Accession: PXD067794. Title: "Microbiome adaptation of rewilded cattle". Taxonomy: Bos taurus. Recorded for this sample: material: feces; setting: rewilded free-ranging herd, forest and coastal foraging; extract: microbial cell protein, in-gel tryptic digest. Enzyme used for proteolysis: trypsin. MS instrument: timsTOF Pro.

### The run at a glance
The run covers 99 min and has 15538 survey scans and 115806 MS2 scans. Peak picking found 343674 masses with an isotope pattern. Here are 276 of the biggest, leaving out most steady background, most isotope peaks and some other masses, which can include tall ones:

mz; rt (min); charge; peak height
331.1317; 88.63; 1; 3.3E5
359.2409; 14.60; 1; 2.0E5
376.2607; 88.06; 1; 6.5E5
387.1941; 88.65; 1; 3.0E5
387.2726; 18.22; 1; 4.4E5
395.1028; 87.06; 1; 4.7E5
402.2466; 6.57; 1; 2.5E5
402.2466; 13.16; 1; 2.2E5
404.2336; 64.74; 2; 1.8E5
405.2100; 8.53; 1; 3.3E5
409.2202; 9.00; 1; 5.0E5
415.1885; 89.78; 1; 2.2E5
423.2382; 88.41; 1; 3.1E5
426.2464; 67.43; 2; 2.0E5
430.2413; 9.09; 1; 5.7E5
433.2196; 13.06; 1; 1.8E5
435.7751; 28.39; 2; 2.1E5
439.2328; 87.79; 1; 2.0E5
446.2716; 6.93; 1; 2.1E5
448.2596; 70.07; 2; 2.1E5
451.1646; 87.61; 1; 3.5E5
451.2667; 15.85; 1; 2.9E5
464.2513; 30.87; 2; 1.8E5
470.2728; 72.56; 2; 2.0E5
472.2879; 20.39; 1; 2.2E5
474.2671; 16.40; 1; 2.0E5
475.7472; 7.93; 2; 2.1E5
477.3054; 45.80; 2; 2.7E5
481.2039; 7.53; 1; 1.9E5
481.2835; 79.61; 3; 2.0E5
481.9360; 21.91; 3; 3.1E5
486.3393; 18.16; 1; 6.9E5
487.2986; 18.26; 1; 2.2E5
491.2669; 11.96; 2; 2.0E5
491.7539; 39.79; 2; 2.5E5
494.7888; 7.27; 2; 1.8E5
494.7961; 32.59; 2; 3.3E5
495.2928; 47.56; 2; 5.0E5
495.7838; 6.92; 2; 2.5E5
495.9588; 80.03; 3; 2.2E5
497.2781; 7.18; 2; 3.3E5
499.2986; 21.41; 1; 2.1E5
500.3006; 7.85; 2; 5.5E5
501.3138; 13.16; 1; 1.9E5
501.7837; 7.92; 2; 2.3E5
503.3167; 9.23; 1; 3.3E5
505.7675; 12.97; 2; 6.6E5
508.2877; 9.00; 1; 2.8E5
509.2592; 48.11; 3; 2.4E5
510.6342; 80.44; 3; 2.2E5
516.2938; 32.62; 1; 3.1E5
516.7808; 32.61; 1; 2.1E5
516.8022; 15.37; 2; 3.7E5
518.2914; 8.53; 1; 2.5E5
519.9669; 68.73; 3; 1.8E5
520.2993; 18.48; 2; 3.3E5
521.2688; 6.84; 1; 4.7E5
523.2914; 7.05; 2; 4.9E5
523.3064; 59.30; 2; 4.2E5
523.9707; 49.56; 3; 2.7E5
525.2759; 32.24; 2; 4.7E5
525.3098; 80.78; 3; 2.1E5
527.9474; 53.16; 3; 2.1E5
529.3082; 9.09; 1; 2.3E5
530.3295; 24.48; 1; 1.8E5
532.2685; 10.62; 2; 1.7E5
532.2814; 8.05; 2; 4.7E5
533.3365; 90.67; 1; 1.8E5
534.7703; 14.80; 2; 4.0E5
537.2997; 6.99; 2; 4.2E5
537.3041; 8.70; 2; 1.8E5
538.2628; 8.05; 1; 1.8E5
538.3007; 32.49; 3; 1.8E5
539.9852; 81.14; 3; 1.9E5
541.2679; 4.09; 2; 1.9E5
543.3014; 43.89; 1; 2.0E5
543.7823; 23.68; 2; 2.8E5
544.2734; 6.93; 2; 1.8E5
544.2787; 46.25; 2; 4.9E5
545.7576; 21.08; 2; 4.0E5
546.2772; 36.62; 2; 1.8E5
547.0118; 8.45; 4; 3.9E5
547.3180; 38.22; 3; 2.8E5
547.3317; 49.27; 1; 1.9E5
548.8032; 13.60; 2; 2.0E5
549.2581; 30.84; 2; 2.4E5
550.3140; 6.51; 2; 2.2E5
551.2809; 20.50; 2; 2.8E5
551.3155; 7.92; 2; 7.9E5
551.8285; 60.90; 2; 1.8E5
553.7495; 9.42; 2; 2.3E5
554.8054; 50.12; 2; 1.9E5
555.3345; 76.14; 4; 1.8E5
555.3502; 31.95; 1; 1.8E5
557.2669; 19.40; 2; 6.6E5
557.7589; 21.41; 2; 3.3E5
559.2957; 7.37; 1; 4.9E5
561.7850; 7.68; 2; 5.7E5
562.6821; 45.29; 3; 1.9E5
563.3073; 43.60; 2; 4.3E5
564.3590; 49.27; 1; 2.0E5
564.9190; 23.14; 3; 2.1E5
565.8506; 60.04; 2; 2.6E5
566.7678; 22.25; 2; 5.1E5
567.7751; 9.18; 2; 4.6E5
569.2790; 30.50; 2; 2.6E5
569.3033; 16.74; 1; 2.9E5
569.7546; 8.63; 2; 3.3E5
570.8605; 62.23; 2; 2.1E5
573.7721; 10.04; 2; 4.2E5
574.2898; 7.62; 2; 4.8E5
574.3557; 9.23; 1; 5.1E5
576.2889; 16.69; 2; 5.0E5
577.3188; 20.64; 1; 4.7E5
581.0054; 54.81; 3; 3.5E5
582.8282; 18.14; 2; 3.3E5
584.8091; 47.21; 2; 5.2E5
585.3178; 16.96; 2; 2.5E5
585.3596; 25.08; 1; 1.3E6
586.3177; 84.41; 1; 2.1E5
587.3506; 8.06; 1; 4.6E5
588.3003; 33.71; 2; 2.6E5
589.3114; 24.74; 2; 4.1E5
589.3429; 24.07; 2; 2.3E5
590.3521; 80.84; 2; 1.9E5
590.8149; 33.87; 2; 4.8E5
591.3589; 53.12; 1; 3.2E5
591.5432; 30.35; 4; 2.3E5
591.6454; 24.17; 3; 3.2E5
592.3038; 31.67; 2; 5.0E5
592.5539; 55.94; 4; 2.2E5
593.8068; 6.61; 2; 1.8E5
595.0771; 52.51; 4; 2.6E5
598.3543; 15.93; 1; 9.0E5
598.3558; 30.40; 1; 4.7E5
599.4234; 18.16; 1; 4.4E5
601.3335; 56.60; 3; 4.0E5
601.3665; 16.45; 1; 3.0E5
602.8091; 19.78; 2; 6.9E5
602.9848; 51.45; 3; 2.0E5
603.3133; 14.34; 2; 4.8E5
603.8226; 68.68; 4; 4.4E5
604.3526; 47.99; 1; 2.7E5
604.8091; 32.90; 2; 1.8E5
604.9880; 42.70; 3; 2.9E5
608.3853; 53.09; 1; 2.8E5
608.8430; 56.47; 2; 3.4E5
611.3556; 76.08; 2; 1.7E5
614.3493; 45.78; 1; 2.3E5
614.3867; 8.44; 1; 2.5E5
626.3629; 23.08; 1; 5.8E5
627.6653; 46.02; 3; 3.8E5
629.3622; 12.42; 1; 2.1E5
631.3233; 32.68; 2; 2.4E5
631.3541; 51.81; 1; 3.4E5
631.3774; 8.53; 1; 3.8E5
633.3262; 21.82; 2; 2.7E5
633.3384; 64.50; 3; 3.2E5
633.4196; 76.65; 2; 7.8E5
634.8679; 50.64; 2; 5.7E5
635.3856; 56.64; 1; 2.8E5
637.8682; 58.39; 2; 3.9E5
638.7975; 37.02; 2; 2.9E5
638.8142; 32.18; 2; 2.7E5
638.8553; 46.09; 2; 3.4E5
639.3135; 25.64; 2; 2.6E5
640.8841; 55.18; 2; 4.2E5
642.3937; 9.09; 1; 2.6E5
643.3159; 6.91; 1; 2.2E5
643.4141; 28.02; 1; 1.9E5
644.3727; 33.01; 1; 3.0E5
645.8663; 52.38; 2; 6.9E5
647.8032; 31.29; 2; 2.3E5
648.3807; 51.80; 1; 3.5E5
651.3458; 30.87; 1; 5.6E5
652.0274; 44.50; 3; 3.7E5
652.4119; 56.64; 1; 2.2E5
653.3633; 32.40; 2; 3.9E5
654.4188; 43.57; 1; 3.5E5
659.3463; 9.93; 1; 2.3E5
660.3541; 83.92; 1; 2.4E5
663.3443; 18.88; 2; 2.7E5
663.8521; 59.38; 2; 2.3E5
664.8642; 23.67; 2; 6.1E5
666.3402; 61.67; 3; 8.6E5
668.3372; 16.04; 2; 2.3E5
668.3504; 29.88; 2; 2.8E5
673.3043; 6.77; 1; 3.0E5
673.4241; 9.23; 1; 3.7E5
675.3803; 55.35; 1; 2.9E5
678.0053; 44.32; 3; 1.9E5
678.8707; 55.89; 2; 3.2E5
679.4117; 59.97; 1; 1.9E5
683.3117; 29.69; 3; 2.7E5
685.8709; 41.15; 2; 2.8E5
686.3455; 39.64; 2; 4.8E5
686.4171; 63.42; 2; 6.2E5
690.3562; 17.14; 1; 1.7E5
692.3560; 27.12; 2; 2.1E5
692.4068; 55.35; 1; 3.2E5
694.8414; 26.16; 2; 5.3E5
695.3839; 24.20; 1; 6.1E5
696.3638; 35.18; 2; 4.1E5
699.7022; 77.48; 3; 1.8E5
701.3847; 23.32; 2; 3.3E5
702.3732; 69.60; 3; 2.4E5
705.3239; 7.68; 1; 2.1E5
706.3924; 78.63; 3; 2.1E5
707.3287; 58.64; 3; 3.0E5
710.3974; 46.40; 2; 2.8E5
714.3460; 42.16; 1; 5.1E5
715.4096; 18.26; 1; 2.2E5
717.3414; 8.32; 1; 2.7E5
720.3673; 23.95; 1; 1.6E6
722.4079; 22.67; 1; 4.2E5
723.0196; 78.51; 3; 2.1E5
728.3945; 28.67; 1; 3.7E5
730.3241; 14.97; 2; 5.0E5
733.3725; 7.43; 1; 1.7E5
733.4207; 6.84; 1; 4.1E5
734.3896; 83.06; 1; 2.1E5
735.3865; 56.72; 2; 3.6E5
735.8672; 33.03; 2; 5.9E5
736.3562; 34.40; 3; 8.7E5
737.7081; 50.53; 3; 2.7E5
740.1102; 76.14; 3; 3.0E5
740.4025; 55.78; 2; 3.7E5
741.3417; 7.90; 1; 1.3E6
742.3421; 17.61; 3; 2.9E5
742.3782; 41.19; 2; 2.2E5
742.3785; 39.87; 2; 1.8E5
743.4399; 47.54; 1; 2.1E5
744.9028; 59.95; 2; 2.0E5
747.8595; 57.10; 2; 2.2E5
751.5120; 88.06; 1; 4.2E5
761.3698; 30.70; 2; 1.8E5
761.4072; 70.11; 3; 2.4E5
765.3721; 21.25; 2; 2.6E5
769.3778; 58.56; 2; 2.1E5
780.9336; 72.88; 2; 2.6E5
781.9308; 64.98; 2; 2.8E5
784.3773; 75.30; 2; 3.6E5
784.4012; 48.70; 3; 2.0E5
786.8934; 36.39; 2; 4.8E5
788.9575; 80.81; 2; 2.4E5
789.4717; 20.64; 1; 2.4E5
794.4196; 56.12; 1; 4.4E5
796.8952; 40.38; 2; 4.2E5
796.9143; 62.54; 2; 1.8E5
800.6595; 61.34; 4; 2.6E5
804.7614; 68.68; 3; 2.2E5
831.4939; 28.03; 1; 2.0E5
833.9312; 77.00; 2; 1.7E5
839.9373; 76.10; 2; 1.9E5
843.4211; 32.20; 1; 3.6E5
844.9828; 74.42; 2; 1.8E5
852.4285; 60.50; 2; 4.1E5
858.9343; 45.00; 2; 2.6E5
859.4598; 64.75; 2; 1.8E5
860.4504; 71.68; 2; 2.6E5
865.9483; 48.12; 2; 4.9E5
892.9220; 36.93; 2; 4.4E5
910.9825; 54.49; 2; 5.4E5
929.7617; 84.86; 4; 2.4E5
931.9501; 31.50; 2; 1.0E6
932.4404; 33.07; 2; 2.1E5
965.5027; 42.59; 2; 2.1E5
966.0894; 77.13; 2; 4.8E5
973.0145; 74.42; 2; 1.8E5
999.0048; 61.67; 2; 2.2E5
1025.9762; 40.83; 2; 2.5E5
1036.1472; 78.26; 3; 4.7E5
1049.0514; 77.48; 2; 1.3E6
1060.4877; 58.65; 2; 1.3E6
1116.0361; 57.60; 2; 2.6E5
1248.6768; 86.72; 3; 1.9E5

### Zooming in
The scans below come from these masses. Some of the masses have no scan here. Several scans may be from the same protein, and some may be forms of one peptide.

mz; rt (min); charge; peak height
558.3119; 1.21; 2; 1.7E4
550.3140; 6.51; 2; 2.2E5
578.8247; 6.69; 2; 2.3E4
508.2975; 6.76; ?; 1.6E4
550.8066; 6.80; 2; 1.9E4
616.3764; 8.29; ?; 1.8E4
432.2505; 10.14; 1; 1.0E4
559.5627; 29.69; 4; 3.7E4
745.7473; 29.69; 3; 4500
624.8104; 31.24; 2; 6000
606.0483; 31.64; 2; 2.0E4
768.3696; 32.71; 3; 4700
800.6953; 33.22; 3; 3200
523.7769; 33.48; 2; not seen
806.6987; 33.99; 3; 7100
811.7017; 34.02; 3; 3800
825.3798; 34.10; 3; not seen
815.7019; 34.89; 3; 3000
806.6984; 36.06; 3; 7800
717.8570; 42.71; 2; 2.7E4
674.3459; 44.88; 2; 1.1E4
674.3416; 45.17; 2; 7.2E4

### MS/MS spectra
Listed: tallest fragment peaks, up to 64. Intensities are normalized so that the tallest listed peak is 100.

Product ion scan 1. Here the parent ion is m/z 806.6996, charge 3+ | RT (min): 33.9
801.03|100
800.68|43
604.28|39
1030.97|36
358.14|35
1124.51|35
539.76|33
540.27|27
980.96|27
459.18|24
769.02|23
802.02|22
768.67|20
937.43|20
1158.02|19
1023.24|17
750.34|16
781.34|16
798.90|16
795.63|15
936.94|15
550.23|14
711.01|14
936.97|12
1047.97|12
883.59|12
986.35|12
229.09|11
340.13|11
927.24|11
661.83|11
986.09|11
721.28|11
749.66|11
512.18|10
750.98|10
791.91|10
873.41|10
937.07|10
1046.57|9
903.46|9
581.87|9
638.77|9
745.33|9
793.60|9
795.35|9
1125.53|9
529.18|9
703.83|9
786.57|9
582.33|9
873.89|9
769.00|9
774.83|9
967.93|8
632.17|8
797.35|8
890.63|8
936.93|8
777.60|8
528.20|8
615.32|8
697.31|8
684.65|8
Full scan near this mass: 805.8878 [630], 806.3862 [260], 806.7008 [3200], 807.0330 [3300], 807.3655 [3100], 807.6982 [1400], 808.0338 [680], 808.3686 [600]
Top candidate: NGGETSEM[Oxidation]YLIQ[Deamidated]PEDSSKPYR
Match probability: 45%
Ions assigned:
229.09: b3
340.13: b4-H2O
358.14: b4
459.18: b5
528.20: b6-H2O
539.76: y9^2
604.28: y10^2
798.90: y13^2
800.68: precursor-H2O^3
801.03: precursor-NH3^3
936.94: y15^2
1030.97: y17^2

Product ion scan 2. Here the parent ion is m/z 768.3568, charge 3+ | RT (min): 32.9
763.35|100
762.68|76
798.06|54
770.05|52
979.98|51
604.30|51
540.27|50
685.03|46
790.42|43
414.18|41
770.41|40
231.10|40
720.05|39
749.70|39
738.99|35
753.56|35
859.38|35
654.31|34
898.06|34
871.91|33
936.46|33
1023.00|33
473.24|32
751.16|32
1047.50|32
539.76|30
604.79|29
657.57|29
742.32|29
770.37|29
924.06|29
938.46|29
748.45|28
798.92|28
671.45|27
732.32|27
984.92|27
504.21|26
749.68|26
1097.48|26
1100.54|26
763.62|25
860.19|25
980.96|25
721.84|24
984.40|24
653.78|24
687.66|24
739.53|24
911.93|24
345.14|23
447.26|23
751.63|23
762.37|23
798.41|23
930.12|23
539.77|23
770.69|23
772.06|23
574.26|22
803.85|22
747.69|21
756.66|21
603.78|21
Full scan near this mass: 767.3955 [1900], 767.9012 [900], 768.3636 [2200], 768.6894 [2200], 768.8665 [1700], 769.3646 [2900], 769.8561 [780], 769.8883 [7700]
Top candidate: GGETSEM[Oxidation]YLIQPEDSSKPYR
Match probability: 40%
Ions assigned:
345.14: b4
539.76: y9^2
603.78: y10^2
762.68: precursor-NH3^3
798.41: y13^2
798.92: y13^2 iso1
871.91: y14^2
936.46: y15^2
979.98: y16^2
984.40: b9
1097.48: b10

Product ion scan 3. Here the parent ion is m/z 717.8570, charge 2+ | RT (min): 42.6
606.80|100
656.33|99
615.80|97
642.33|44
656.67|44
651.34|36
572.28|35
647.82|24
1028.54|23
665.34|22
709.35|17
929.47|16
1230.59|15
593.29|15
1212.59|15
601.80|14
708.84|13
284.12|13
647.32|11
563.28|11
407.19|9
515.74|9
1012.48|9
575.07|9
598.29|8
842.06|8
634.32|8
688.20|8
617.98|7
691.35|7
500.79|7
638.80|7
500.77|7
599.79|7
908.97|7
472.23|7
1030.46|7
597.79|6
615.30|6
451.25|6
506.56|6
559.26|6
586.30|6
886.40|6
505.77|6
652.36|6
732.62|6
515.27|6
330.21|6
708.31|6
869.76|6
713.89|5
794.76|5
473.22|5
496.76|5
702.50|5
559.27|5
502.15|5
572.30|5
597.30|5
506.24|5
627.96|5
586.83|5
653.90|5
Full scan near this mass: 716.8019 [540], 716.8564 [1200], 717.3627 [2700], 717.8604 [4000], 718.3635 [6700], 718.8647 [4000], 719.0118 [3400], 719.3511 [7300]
Top candidate: SIEDLRNTVDSVS
Match probability: 55%
Ions assigned:
407.19: y4
505.77: b9-H2O^2
506.24: y5
563.28: b10-H2O^2
572.28: b10^2
606.80: b11-H2O^2
615.80: b11^2
656.33: b12-H2O^2
665.34: b12^2
708.84: precursor-H2O^2
709.35: precursor-NH3^2
929.47: b8
1028.54: b9
1212.59: b11-H2O
1230.59: b11

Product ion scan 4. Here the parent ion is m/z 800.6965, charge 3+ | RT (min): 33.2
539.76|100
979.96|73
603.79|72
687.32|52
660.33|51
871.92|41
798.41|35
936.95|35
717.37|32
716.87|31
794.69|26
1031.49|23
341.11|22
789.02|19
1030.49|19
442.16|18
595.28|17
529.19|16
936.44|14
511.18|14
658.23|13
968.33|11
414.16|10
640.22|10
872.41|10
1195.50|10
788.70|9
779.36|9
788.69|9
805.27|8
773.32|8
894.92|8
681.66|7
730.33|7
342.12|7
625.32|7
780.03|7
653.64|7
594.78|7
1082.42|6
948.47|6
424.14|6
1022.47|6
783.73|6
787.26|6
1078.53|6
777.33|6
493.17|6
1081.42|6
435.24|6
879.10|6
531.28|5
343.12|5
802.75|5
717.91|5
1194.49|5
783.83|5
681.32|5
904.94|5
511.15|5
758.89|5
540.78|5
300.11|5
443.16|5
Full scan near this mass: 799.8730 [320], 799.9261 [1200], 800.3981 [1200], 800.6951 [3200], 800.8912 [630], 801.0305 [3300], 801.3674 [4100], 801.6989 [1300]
Top candidate: N[Ammonia-loss]GGETSEM[Oxidation]YLIQPEDSSKPYR
Match probability: 70%
Ions assigned:
341.11: b4
414.16: a5
424.14: b5-H2O
435.24: y3
442.16: b5
511.18: b6-H2O
529.19: b6
539.76: y9^2
594.78: y10-H2O^2
595.28: y10-NH3^2
603.79: y10^2
640.22: b7-H2O
658.23: b7
660.33: y11^2
716.87: y12^2
717.37: y12^2 iso1
779.36: precursor-CH4SO^3
787.26: b8-H2O
794.69: precursor-H2O^3
798.41: y13^2
805.27: b8
871.92: y14^2
936.44: y15^2
968.33: b9
979.96: y16^2
1030.49: y17^2
1078.53: y9
1081.42: b10
1082.42: b10 iso1
1194.49: b11

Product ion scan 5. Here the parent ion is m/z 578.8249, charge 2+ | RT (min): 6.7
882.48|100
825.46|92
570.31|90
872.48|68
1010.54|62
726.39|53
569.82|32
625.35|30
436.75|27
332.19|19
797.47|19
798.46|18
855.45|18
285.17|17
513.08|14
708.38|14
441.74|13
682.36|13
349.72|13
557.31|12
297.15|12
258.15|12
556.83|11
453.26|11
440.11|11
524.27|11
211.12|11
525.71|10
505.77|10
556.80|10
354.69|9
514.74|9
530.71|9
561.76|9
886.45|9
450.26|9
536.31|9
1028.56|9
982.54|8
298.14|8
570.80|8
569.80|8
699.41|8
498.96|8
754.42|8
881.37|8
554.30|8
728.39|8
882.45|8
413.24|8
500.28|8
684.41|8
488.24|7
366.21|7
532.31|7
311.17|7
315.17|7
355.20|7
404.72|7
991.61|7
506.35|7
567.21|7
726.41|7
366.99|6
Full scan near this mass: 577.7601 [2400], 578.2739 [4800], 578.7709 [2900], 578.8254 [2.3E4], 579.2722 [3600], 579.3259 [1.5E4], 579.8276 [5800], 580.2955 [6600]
Top candidate: [Carbamidomethyl]-ARPATATVGQK
Match probability: 65%
Ions assigned:
258.15: y2-NH3
285.17: b2
315.17: y3-NH3
332.19: y3
354.69: b7-H2O^2
404.72: b8-NH3^2
413.24: b8^2
436.75: y9^2
441.74: b9^2
453.26: b4
505.77: b10^2
532.31: y5
554.30: b5
569.82: precursor-H2O^2
570.31: precursor-NH3^2
625.35: b6
708.38: b7-H2O
726.39: b7
797.47: a8
825.46: b8
855.45: y9-NH3
872.48: y9
882.48: b9
982.54: a10
1010.54: b10

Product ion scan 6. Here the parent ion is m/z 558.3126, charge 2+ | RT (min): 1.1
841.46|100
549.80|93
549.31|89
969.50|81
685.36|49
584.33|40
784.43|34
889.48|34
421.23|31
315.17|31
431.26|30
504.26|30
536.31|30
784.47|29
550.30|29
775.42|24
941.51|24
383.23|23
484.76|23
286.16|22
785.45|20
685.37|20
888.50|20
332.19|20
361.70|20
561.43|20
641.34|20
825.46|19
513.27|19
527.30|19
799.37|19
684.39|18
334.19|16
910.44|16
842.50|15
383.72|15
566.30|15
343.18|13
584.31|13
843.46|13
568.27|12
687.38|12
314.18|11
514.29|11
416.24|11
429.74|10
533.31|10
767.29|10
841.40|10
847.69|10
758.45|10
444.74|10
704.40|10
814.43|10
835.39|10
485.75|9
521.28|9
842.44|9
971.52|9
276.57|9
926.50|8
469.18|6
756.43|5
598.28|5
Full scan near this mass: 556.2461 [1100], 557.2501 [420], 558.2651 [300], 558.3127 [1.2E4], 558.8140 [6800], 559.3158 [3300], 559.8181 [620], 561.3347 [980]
Top candidate: ARP[Oxidation]ATATVGQK
Match probability: 85%
Ions assigned:
314.18: y3-H2O
315.17: y3-NH3
332.19: y3
334.19: b7-H2O^2
343.18: b7^2
383.72: b8-H2O^2
421.23: b9^2
431.26: y4
444.74: y9^2
513.27: b5
514.29: y10-NH3^2
549.31: precursor-H2O^2
549.80: precursor-NH3^2
566.30: b6-H2O
584.31: b6
685.36: b7
687.38: y7-NH3
704.40: y7
756.43: a8
775.42: y8
784.43: b8
841.46: b9
941.51: a10
969.50: b10

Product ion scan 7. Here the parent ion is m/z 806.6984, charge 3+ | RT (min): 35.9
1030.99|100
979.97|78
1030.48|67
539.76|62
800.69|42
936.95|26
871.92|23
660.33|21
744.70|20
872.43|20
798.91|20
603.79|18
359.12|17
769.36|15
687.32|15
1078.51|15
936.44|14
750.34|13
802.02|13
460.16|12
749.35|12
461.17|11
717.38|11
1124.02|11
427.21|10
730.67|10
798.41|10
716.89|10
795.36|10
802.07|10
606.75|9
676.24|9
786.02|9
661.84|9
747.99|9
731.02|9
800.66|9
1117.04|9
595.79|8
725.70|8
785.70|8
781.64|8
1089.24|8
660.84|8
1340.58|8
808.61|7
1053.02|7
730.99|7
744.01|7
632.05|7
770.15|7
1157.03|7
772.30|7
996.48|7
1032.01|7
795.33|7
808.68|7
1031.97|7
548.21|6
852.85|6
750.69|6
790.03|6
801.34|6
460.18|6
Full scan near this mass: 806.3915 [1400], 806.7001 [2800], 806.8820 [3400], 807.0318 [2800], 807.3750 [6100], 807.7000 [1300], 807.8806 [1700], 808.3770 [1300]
Top candidate: N[Deamidated]GGETSEM[Oxidation]YLIQPEDSSKPYR
Match probability: 85%
Ions assigned:
359.12: b4
460.16: b5
539.76: y9^2
603.79: y10^2
660.33: y11^2
676.24: b7
716.89: y12^2
749.35: y19^3
798.41: y13^2
800.69: precursor-H2O^3
871.92: y14^2
936.44: y15^2
936.95: y15^2 iso1
979.97: y16^2
1030.48: y17^2
1030.99: y17^2 iso1
1078.51: y9
1340.58: b12

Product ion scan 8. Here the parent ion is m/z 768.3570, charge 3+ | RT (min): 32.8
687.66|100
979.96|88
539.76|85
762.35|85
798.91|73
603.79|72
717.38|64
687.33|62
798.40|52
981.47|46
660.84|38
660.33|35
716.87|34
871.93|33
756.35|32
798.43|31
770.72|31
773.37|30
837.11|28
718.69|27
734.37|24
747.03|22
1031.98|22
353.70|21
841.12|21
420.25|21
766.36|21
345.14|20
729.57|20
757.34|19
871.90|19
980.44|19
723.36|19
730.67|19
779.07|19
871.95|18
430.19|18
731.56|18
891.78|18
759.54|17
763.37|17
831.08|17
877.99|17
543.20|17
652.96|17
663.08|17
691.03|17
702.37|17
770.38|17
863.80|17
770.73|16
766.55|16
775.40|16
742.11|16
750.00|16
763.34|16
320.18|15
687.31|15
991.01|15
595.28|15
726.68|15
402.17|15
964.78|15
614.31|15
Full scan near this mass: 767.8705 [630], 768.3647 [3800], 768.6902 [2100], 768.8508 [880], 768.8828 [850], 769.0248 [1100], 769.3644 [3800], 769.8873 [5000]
Compared with scan 7, the neutral mass is about 115.02 Da lighter. Recurring here: that scan's y9^2, y10^2, y11^2, y12^2, y13^2, y14^2 and y16^2. Moved by the same mass: that scan's b5 to 345.14 (b4 here).
Top candidate: GGETSEM[Oxidation]YLIQPEDSSKPYR
Match probability: 90%
Ions assigned:
345.14: b4
539.76: y9^2
543.20: b6-H2O
595.28: y10-NH3^2
603.79: y10^2
660.33: y11^2
660.84: y11^2 iso1
687.33: y17^3
687.66: y17^3 iso1
716.87: y12^2
747.03: precursor-CH4SO^3
762.35: precursor-H2O^3
798.40: y13^2
798.91: y13^2 iso1
871.93: y14^2
979.96: y16^2
981.47: y8

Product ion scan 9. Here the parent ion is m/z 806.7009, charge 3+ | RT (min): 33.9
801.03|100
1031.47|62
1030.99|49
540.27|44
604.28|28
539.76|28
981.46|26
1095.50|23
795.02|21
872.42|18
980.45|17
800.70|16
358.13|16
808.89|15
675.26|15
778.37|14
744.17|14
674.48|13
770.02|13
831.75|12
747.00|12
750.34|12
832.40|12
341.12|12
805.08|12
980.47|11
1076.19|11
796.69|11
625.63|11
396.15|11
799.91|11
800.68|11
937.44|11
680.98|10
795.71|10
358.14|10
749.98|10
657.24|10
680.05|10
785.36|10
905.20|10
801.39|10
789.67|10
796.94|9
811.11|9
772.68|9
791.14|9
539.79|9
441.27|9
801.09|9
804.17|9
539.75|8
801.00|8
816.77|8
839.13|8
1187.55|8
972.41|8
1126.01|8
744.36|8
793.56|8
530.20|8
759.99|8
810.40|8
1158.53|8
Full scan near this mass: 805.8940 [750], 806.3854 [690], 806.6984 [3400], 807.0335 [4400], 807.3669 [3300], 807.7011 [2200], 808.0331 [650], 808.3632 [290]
Top candidate: NGGETSEM[Oxidation]YLIQ[Deamidated]PEDSSKPYR
Match probability: 50%
Ions assigned:
358.13: b4
539.76: y9^2
604.28: y10^2
657.24: b7-H2O
675.26: b7
800.70: precursor-H2O^3
801.03: precursor-NH3^3
872.42: y14^2
980.45: y16^2
981.46: y8
1030.99: y17^2
1095.50: y18^2

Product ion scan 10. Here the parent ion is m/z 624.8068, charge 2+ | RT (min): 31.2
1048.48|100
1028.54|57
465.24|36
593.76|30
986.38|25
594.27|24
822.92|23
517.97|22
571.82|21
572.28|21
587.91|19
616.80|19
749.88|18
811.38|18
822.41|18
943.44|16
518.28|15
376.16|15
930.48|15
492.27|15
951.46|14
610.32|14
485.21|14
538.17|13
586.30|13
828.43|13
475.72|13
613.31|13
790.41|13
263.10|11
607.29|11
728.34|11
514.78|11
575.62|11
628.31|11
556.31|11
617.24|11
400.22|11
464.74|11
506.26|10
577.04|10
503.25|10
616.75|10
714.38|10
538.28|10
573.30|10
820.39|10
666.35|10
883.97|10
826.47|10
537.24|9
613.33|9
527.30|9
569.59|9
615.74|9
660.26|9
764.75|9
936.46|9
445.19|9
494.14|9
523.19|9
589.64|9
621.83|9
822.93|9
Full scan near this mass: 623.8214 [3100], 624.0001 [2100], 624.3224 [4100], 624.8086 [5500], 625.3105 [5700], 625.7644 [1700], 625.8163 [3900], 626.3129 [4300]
Top candidate: SIEDLRNTVDS
Match probability: 99%
Ions assigned:
445.19: b4
465.24: b8^2
506.26: b9-NH3^2
514.78: b9^2
572.28: b10^2
714.38: b6
811.38: b7-NH3
828.43: b7
1028.54: b9
1048.48: y9

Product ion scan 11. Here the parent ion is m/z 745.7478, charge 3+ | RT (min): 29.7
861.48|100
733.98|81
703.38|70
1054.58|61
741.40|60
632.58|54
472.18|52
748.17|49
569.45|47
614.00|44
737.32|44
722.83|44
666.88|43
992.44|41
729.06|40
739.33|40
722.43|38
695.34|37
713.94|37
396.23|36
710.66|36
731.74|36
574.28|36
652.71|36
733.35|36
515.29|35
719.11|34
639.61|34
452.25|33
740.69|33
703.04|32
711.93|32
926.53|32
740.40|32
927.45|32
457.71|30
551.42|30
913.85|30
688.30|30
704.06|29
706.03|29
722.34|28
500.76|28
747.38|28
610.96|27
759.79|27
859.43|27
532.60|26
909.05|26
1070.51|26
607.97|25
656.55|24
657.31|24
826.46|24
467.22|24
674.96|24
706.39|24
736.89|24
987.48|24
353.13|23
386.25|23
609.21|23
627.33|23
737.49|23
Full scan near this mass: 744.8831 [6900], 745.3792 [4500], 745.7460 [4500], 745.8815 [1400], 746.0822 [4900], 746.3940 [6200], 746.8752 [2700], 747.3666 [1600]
Top candidate: KKEEAPSLRPVPPPISGGGYR
Match probability: 60%
Ions assigned:
452.25: y9^2
500.76: y10^2
515.29: b4
666.88: b12^2

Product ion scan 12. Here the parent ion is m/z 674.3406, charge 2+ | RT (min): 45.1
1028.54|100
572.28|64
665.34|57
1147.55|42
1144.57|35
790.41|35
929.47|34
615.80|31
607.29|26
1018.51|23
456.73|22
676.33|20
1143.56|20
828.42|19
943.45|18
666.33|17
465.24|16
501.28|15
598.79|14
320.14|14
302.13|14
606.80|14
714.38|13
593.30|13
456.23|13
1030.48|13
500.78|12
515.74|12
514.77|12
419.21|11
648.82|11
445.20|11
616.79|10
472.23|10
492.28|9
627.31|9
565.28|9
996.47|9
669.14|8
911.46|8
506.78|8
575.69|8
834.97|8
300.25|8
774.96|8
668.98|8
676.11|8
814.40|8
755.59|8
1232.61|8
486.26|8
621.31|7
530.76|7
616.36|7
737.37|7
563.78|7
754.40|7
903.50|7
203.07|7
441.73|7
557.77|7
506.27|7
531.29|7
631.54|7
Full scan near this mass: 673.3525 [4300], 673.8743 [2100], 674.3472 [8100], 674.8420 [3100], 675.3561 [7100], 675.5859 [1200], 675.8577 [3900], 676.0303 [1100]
Against scan 10, the neutral mass is about 99.07 Da heavier. Recurring here: that scan's b4, b6, b7, b8^2, b9, b9^2 and b10^2. Shifted by that mass: that scan's y9 to 1147.55 (y10 here).
Top candidate: SIEDLRNTVDSV
Match probability: 99%
Ions assigned:
302.13: y3-H2O
320.14: y3
419.21: y4
445.20: b4
456.23: b8-H2O^2
465.24: b8^2
506.27: b9-NH3^2
514.77: b9^2
565.28: y10-H2O^2
572.28: b10^2
606.80: b11-H2O^2
607.29: b11-NH3^2
615.80: b11^2
665.34: precursor-H2O^2
714.38: b6
790.41: y7
828.42: b7
903.50: y8
911.46: b8-H2O
929.47: b8
1018.51: y9
1028.54: b9
1143.56: b10
1147.55: y10

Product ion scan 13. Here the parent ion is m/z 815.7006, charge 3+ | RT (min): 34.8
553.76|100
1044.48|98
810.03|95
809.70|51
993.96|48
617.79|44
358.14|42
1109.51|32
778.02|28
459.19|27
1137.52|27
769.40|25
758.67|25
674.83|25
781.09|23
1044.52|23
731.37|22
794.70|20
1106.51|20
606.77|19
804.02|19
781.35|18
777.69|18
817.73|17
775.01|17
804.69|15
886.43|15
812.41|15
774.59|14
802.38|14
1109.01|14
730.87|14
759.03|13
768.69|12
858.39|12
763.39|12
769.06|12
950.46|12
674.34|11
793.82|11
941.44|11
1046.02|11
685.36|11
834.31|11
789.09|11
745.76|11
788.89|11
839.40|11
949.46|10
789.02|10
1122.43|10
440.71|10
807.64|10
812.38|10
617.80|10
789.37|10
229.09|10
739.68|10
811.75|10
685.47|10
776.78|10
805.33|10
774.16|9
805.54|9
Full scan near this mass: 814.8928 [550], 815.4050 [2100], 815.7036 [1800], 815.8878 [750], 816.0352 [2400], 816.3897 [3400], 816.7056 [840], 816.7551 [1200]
Top candidate: NGGETSEM[Oxidation]YLIQPEDS[Formyl]SKPYR
Match probability: 40%
Also possible: NGGETSEM[Oxidation]YLIQPEDSS[Formyl]KPYR (prob. 40%)
Ions assigned, assuming the first:
229.09: b3
358.14: b4
440.71: y7^2
459.19: b5
553.76: y9^2
617.79: y10^2
730.87: y12^2
731.37: y12^2 iso1
739.68: y18^3
777.69: y20^3
778.02: y20^3 iso1
809.70: precursor-H2O^3
810.03: precursor-NH3^3
812.41: y13^2
941.44: y15-H2O^2
950.46: y15^2
993.96: y16^2
1044.48: y17^2
1106.51: y9
1109.01: y18^2
1109.51: y18^2 iso1
1137.52: y19^2

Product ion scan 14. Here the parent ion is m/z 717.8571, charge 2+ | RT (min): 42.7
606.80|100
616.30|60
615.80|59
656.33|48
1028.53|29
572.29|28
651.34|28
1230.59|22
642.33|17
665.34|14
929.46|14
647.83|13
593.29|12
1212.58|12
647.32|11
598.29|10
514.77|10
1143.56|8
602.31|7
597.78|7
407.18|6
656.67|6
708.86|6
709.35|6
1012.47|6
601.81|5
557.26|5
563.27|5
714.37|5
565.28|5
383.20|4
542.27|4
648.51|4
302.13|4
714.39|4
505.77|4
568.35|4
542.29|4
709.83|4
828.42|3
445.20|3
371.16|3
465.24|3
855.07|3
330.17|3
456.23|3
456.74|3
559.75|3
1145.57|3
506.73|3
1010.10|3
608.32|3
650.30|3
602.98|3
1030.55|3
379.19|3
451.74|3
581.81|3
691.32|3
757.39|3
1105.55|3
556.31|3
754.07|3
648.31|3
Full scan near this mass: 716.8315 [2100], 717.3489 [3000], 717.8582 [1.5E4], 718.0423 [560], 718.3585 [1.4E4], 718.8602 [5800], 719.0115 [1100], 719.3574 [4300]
Against scan 12, this peptide measures about 87.03 Da heavier. The peaks in common include that scan's b7, b8, b8^2, b9, b9^2, b10, b10^2 and b11^2. Shifted by that mass: that scan's y3 to 407.18 (y4 here), y9 to 1105.55 (y10 here).
Top candidate: SIEDLRNTVDSVS
Match probability: 99%
Ions assigned:
302.13: internal-VDS
330.17: b3
407.18: y4
445.20: b4
456.23: b8-H2O^2
456.74: b8-H2O^2 iso1
465.24: b8^2
505.77: b9-H2O^2
514.77: b9^2
563.27: b10-H2O^2
572.29: b10^2
606.80: b11-H2O^2
615.80: b11^2
616.30: b11^2 iso1
656.33: b12-H2O^2
665.34: b12^2
708.86: precursor-H2O^2
709.35: precursor-NH3^2
714.37: b6
828.42: b7
929.46: b8
1028.53: b9
1105.55: y10
1143.56: b10
1212.58: b11-H2O
1230.59: b11

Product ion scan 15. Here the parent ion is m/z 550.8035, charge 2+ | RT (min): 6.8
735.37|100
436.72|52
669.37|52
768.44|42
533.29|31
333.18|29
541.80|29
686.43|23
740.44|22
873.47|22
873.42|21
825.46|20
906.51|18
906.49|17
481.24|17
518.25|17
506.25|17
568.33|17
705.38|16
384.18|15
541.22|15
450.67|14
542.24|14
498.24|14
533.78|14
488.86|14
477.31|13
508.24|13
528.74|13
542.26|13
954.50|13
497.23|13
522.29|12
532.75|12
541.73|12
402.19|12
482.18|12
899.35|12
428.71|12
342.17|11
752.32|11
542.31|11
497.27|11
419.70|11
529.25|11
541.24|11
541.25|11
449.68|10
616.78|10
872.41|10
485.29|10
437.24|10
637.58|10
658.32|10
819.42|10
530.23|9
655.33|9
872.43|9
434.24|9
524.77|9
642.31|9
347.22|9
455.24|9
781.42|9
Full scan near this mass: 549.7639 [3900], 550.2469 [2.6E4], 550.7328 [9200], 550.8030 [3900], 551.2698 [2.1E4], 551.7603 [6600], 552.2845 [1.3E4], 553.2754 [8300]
Top candidate: ARPATATVGQ[Deamidated]K
Match probability: 98%
Ions assigned:
333.18: y3
437.24: y9^2
533.29: y5
541.80: precursor-H2O^2
568.33: b6
669.37: b7
705.38: y7
740.44: a8
768.44: b8
825.46: b9
873.47: y9
954.50: b10

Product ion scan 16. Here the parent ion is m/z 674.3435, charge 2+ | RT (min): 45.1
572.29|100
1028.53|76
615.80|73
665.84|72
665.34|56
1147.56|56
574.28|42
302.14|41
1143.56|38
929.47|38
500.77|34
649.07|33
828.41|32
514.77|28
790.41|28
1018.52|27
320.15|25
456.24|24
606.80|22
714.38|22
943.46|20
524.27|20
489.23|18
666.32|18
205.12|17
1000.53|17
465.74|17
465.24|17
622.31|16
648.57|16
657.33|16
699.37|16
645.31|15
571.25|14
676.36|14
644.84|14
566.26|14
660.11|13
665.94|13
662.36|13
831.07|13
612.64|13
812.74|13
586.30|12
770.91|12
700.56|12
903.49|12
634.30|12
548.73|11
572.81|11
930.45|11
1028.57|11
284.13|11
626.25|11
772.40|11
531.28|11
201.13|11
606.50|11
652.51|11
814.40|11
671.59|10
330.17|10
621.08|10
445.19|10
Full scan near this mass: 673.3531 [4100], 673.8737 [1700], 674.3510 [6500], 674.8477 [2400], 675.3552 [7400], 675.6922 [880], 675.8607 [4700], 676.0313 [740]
The same precursor as scan 12 and at about the same time. The peaks in common include that scan's b10, b10^2, b11^2, y3, y7, y8, y9 and y10.
Top candidate: SIEDLRNTVDSV
Match probability: 99%
Ions assigned:
201.13: b2
205.12: y2
302.14: y3-H2O
320.15: y3
330.17: b3
445.19: b4
456.24: b8-H2O^2
465.24: b8^2
465.74: b8^2 iso1
514.77: b9^2
572.29: b10^2
574.28: y10^2
606.80: b11-H2O^2
615.80: b11^2
622.31: y11-NH3^2
634.30: y6
665.34: precursor-H2O^2
665.84: precursor-NH3^2
714.38: b6
772.40: y7-H2O
790.41: y7
828.41: b7
903.49: y8
929.47: b8
1018.52: y9
1028.53: b9
1143.56: b10
1147.56: y10

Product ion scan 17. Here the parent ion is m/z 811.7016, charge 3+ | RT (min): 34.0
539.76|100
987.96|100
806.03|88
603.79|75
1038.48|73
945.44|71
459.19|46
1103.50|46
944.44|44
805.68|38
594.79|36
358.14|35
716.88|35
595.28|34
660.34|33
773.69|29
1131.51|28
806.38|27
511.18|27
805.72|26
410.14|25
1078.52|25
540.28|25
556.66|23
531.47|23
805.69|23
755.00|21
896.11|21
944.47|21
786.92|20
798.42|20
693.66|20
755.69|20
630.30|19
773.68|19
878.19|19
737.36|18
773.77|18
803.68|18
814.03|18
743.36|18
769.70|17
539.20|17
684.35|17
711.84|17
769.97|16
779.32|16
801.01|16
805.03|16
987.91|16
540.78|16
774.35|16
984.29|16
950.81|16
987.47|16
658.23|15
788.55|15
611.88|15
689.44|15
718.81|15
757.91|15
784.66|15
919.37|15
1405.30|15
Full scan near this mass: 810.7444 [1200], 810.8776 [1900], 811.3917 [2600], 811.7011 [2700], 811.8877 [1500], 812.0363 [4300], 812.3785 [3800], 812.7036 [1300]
Top candidate: NGGETSEM[Dioxidation]YLIQPEDSSKPYR
Match probability: 40%
Ions assigned:
358.14: b4
459.19: b5
539.76: y9^2
594.79: y10-H2O^2
595.28: y10-NH3^2
603.79: y10^2
658.23: b7-NH3
660.34: y11^2
716.88: y12^2
773.69: y20^3
798.42: y13^2
805.69: precursor-H2O^3
806.03: precursor-NH3^3
944.44: y15^2
987.96: y16^2
1038.48: y17^2
1078.52: y9
1131.51: y19^2

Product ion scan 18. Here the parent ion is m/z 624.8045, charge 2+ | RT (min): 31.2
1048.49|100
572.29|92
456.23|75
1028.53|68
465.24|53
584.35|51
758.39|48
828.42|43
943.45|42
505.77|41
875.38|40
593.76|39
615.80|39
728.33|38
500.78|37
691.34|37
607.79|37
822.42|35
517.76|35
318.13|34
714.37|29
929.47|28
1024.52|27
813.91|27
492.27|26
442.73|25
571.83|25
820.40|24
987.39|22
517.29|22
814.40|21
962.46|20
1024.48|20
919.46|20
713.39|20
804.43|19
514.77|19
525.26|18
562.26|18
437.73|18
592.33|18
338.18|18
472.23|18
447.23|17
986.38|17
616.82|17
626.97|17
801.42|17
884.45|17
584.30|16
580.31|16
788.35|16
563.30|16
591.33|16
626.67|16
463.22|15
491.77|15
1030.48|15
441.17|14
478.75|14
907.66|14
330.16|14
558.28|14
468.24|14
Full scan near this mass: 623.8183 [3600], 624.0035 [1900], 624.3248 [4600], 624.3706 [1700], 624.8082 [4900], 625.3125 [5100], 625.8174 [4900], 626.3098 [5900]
The same precursor as scan 10 and at about the same time. Shared peaks include scan 10's b6, b7, b8^2, b9, b9^2, b10^2 and y9.
Top candidate: SIEDLRNTVDS
Match probability: 99%
Ions assigned:
330.16: b3
456.23: b8-H2O^2
465.24: b8^2
505.77: b9-H2O^2
514.77: b9^2
558.28: b5
572.29: b10^2
615.80: precursor-H2O^2
691.34: y6
714.37: b6
804.43: y7
828.42: b7
919.46: y8
929.47: b8
1028.53: b9
1030.48: y9-H2O
1048.49: y9

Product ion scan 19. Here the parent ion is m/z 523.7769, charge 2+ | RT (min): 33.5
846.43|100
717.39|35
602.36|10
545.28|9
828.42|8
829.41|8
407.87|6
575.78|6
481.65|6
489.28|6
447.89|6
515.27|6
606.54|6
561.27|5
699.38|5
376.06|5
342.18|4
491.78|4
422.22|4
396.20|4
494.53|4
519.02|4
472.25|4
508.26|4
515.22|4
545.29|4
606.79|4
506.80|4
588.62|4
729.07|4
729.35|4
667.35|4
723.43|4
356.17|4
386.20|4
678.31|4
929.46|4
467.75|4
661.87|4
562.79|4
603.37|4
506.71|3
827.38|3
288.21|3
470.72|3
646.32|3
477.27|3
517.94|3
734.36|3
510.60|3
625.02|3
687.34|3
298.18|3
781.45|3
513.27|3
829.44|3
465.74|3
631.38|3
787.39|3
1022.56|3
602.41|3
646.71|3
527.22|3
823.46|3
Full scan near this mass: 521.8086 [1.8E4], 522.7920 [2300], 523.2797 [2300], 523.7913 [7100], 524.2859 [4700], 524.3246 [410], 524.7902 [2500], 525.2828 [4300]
Compared with scan 18, this peptide measures about 202.06 Da lighter. The peaks in common include scan 18's b7 and b8. Moved by the same mass: scan 18's y6 to 489.28 (y4 here), y7 to 602.36 (y5 here), y8 to 717.39 (y6 here), y9 to 846.43 (y7 here).
Top candidate: SIEDLRNTV
Match probability: 99%
Ions assigned:
472.25: y4-NH3
489.28: y4
515.27: precursor-NH3^2
602.36: y5
699.38: y6-H2O
717.39: y6
828.42: b7
829.41: y7-NH3
846.43: y7
929.46: b8

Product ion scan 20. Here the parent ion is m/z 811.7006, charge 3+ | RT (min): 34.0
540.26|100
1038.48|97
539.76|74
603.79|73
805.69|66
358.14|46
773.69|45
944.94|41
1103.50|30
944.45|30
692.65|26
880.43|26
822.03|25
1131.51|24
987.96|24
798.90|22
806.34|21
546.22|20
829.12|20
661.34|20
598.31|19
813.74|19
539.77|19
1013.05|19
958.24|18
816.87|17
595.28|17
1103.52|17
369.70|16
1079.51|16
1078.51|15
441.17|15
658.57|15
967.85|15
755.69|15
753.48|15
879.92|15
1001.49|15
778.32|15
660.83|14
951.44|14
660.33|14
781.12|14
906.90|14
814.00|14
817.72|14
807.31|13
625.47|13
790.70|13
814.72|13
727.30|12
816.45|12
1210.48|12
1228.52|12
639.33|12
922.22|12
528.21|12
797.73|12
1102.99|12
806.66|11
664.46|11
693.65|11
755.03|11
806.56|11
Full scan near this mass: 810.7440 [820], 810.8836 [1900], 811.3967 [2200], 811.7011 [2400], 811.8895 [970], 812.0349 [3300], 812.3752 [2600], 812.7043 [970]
Top candidate: NGGETSEM[Dioxidation]YLIQPEDSSKPYR
Match probability: 40%
Ions assigned:
358.14: b4
441.17: b5-H2O
528.21: b6-H2O
539.76: y9^2
540.26: y9^2 iso1
546.22: b6
595.28: y10-NH3^2
603.79: y10^2
660.33: y11^2
660.83: y11^2 iso1
661.34: y11^2 iso2
773.69: y20^3
805.69: precursor-H2O^3
879.92: y14^2
880.43: y14^2 iso1
944.45: y15^2
987.96: y16^2
1038.48: y17^2
1078.51: y9
1079.51: y9 iso1
1102.99: y18^2
1131.51: y19^2
1210.48: b11-NH3

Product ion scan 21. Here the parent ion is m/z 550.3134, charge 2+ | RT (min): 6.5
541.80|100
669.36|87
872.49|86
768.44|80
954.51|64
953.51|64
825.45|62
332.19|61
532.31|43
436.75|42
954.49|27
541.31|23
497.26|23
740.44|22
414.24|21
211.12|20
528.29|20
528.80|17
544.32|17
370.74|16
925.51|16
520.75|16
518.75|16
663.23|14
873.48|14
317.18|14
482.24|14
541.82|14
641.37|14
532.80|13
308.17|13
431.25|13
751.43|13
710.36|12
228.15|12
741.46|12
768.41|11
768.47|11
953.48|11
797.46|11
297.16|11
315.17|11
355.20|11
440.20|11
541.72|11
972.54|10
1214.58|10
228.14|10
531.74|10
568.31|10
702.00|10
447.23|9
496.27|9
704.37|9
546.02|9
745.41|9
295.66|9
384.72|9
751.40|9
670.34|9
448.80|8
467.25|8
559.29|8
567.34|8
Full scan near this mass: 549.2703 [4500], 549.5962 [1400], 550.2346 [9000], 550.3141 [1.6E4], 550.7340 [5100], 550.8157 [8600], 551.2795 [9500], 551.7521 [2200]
Against scan 15, the neutral mass is about 0.98 Da lighter. Recurring here: that scan's b6, b7, b8 and b9. Shifted by that mass, divided by the ion's charge: that scan's b10 to 953.51, y3 to 332.19, y5 to 532.31, y9 to 872.49, y9^2 to 436.75.
Top candidate: ARPATATVGQK
Match probability: 99%
Ions assigned:
228.15: b2
308.17: b3-NH3
315.17: y3-NH3
332.19: y3
384.72: b8^2
414.24: y4-NH3
436.75: y9^2
532.31: y5
541.31: precursor-H2O^2
541.80: precursor-NH3^2
568.31: b6
641.37: a7
669.36: b7
740.44: a8
751.40: b8-NH3
768.44: b8
797.46: a9
825.45: b9
872.49: y9
925.51: a10
953.51: b10
954.51: b10 iso1

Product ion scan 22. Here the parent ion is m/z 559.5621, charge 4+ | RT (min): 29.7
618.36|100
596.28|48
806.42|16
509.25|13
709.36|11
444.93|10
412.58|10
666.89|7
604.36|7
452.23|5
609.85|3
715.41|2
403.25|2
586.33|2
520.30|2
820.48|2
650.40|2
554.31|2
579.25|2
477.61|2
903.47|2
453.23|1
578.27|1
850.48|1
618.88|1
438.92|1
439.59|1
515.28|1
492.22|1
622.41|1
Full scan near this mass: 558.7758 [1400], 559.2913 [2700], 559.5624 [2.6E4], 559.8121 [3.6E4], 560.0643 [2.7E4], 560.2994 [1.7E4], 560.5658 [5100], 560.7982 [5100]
Top candidate: KKEEAPSLRPVPPPISGGGYR
Match probability: 99%
Ions assigned:
412.58: b11^3
444.93: b12^3
452.23: y4
492.22: y5-NH3
509.25: y5
515.28: b4
520.30: b9^2
578.27: y6-H2O
579.25: y6-NH3
596.28: y6
609.85: b11-NH3^2
618.36: b11^2
650.40: internal-PSLRPV
666.89: b12^2
709.36: y7
715.41: b13^2
806.42: y8
820.48: b15^2
903.47: y9

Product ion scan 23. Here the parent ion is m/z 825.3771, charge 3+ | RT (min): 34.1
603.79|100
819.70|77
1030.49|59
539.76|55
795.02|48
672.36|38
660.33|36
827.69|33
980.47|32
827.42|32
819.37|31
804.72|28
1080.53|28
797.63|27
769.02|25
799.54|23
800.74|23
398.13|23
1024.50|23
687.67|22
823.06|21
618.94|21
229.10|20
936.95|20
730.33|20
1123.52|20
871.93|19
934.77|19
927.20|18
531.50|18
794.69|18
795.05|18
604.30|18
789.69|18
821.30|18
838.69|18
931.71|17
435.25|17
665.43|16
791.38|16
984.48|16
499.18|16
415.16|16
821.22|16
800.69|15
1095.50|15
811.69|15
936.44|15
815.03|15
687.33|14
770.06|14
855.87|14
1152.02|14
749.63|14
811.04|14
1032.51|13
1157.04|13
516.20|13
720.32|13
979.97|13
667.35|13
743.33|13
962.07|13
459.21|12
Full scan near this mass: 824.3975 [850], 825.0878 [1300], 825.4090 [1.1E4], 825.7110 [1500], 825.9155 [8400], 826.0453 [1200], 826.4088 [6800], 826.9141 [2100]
Top candidate: [Carbamidomethyl]-NGGETSEM[Oxidation]YLIQPEDSSKPYR
Match probability: 35%
Ions assigned:
229.10: b2
398.13: b4-NH3
415.16: b4
499.18: b5-NH3
516.20: b5
539.76: y9^2
603.79: y10^2
660.33: y11^2
819.37: precursor-H2O^3
819.70: precursor-NH3^3
871.93: y14^2
936.44: y15^2
936.95: y15^2 iso1
979.97: y16^2
1030.49: y17^2
1123.52: y19^2
1152.02: y20^2

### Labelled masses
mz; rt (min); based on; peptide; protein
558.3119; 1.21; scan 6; ARP[Oxidation]ATATVGQK; FGB
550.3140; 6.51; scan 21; ARPATATVGQK; FGB
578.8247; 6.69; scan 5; [Carbamidomethyl]-ARPATATVGQK (uncertain); FGB, if the peptide is right
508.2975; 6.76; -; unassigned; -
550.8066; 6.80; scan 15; ARPATATVGQ[Deamidated]K; FGB
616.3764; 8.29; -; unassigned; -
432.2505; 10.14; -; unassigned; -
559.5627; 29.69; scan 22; KKEEAPSLRPVPPPISGGGYR; FGB
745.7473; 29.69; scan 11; KKEEAPSLRPVPPPISGGGYR (uncertain); FGB, if the peptide is right
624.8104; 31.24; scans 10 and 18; SIEDLRNTVDS; FGB
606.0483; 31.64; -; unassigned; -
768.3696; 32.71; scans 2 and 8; GGETSEM[Oxidation]YLIQPEDSSKPYR; a variant or close relative of FGB
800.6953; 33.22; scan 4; N[Ammonia-loss]GGETSEM[Oxidation]YLIQPEDSSKPYR (uncertain); a variant or close relative of FGB, if the peptide is right
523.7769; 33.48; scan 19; SIEDLRNTV; FGB
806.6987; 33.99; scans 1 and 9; NGGETSEM[Oxidation]YLIQ[Deamidated]PEDSSKPYR (only a guess); a variant or close relative of FGB, if the peptide is right
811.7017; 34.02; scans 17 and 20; NGGETSEM[Dioxidation]YLIQPEDSSKPYR (only a guess); a variant or close relative of FGB, if the peptide is right
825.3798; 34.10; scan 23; [Carbamidomethyl]-NGGETSEM[Oxidation]YLIQPEDSSKPYR (only a guess); a variant or close relative of FGB, if the peptide is right
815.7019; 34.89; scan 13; NGGETSEM[Oxidation]YLIQPEDS[Formyl]SKPYR (site uncertain); a variant or close relative of FGB
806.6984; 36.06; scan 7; N[Deamidated]GGETSEM[Oxidation]YLIQPEDSSKPYR; a variant or close relative of FGB
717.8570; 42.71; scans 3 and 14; SIEDLRNTVDSVS; FGB
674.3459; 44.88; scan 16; SIEDLRNTVDSV; FGB
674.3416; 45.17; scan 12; SIEDLRNTVDSV; FGB

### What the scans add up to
- Scans 6, 7, 8, 10, 12, 13, 14, 15, 16, 18, 19, 21 and 22: 8 peptides of Fibrinogen beta chain (FGB, P02676) or of its close relatives. Scans 1, 2, 3, 4, 5, 9, 11, 17, 20 and 23 may belong here too.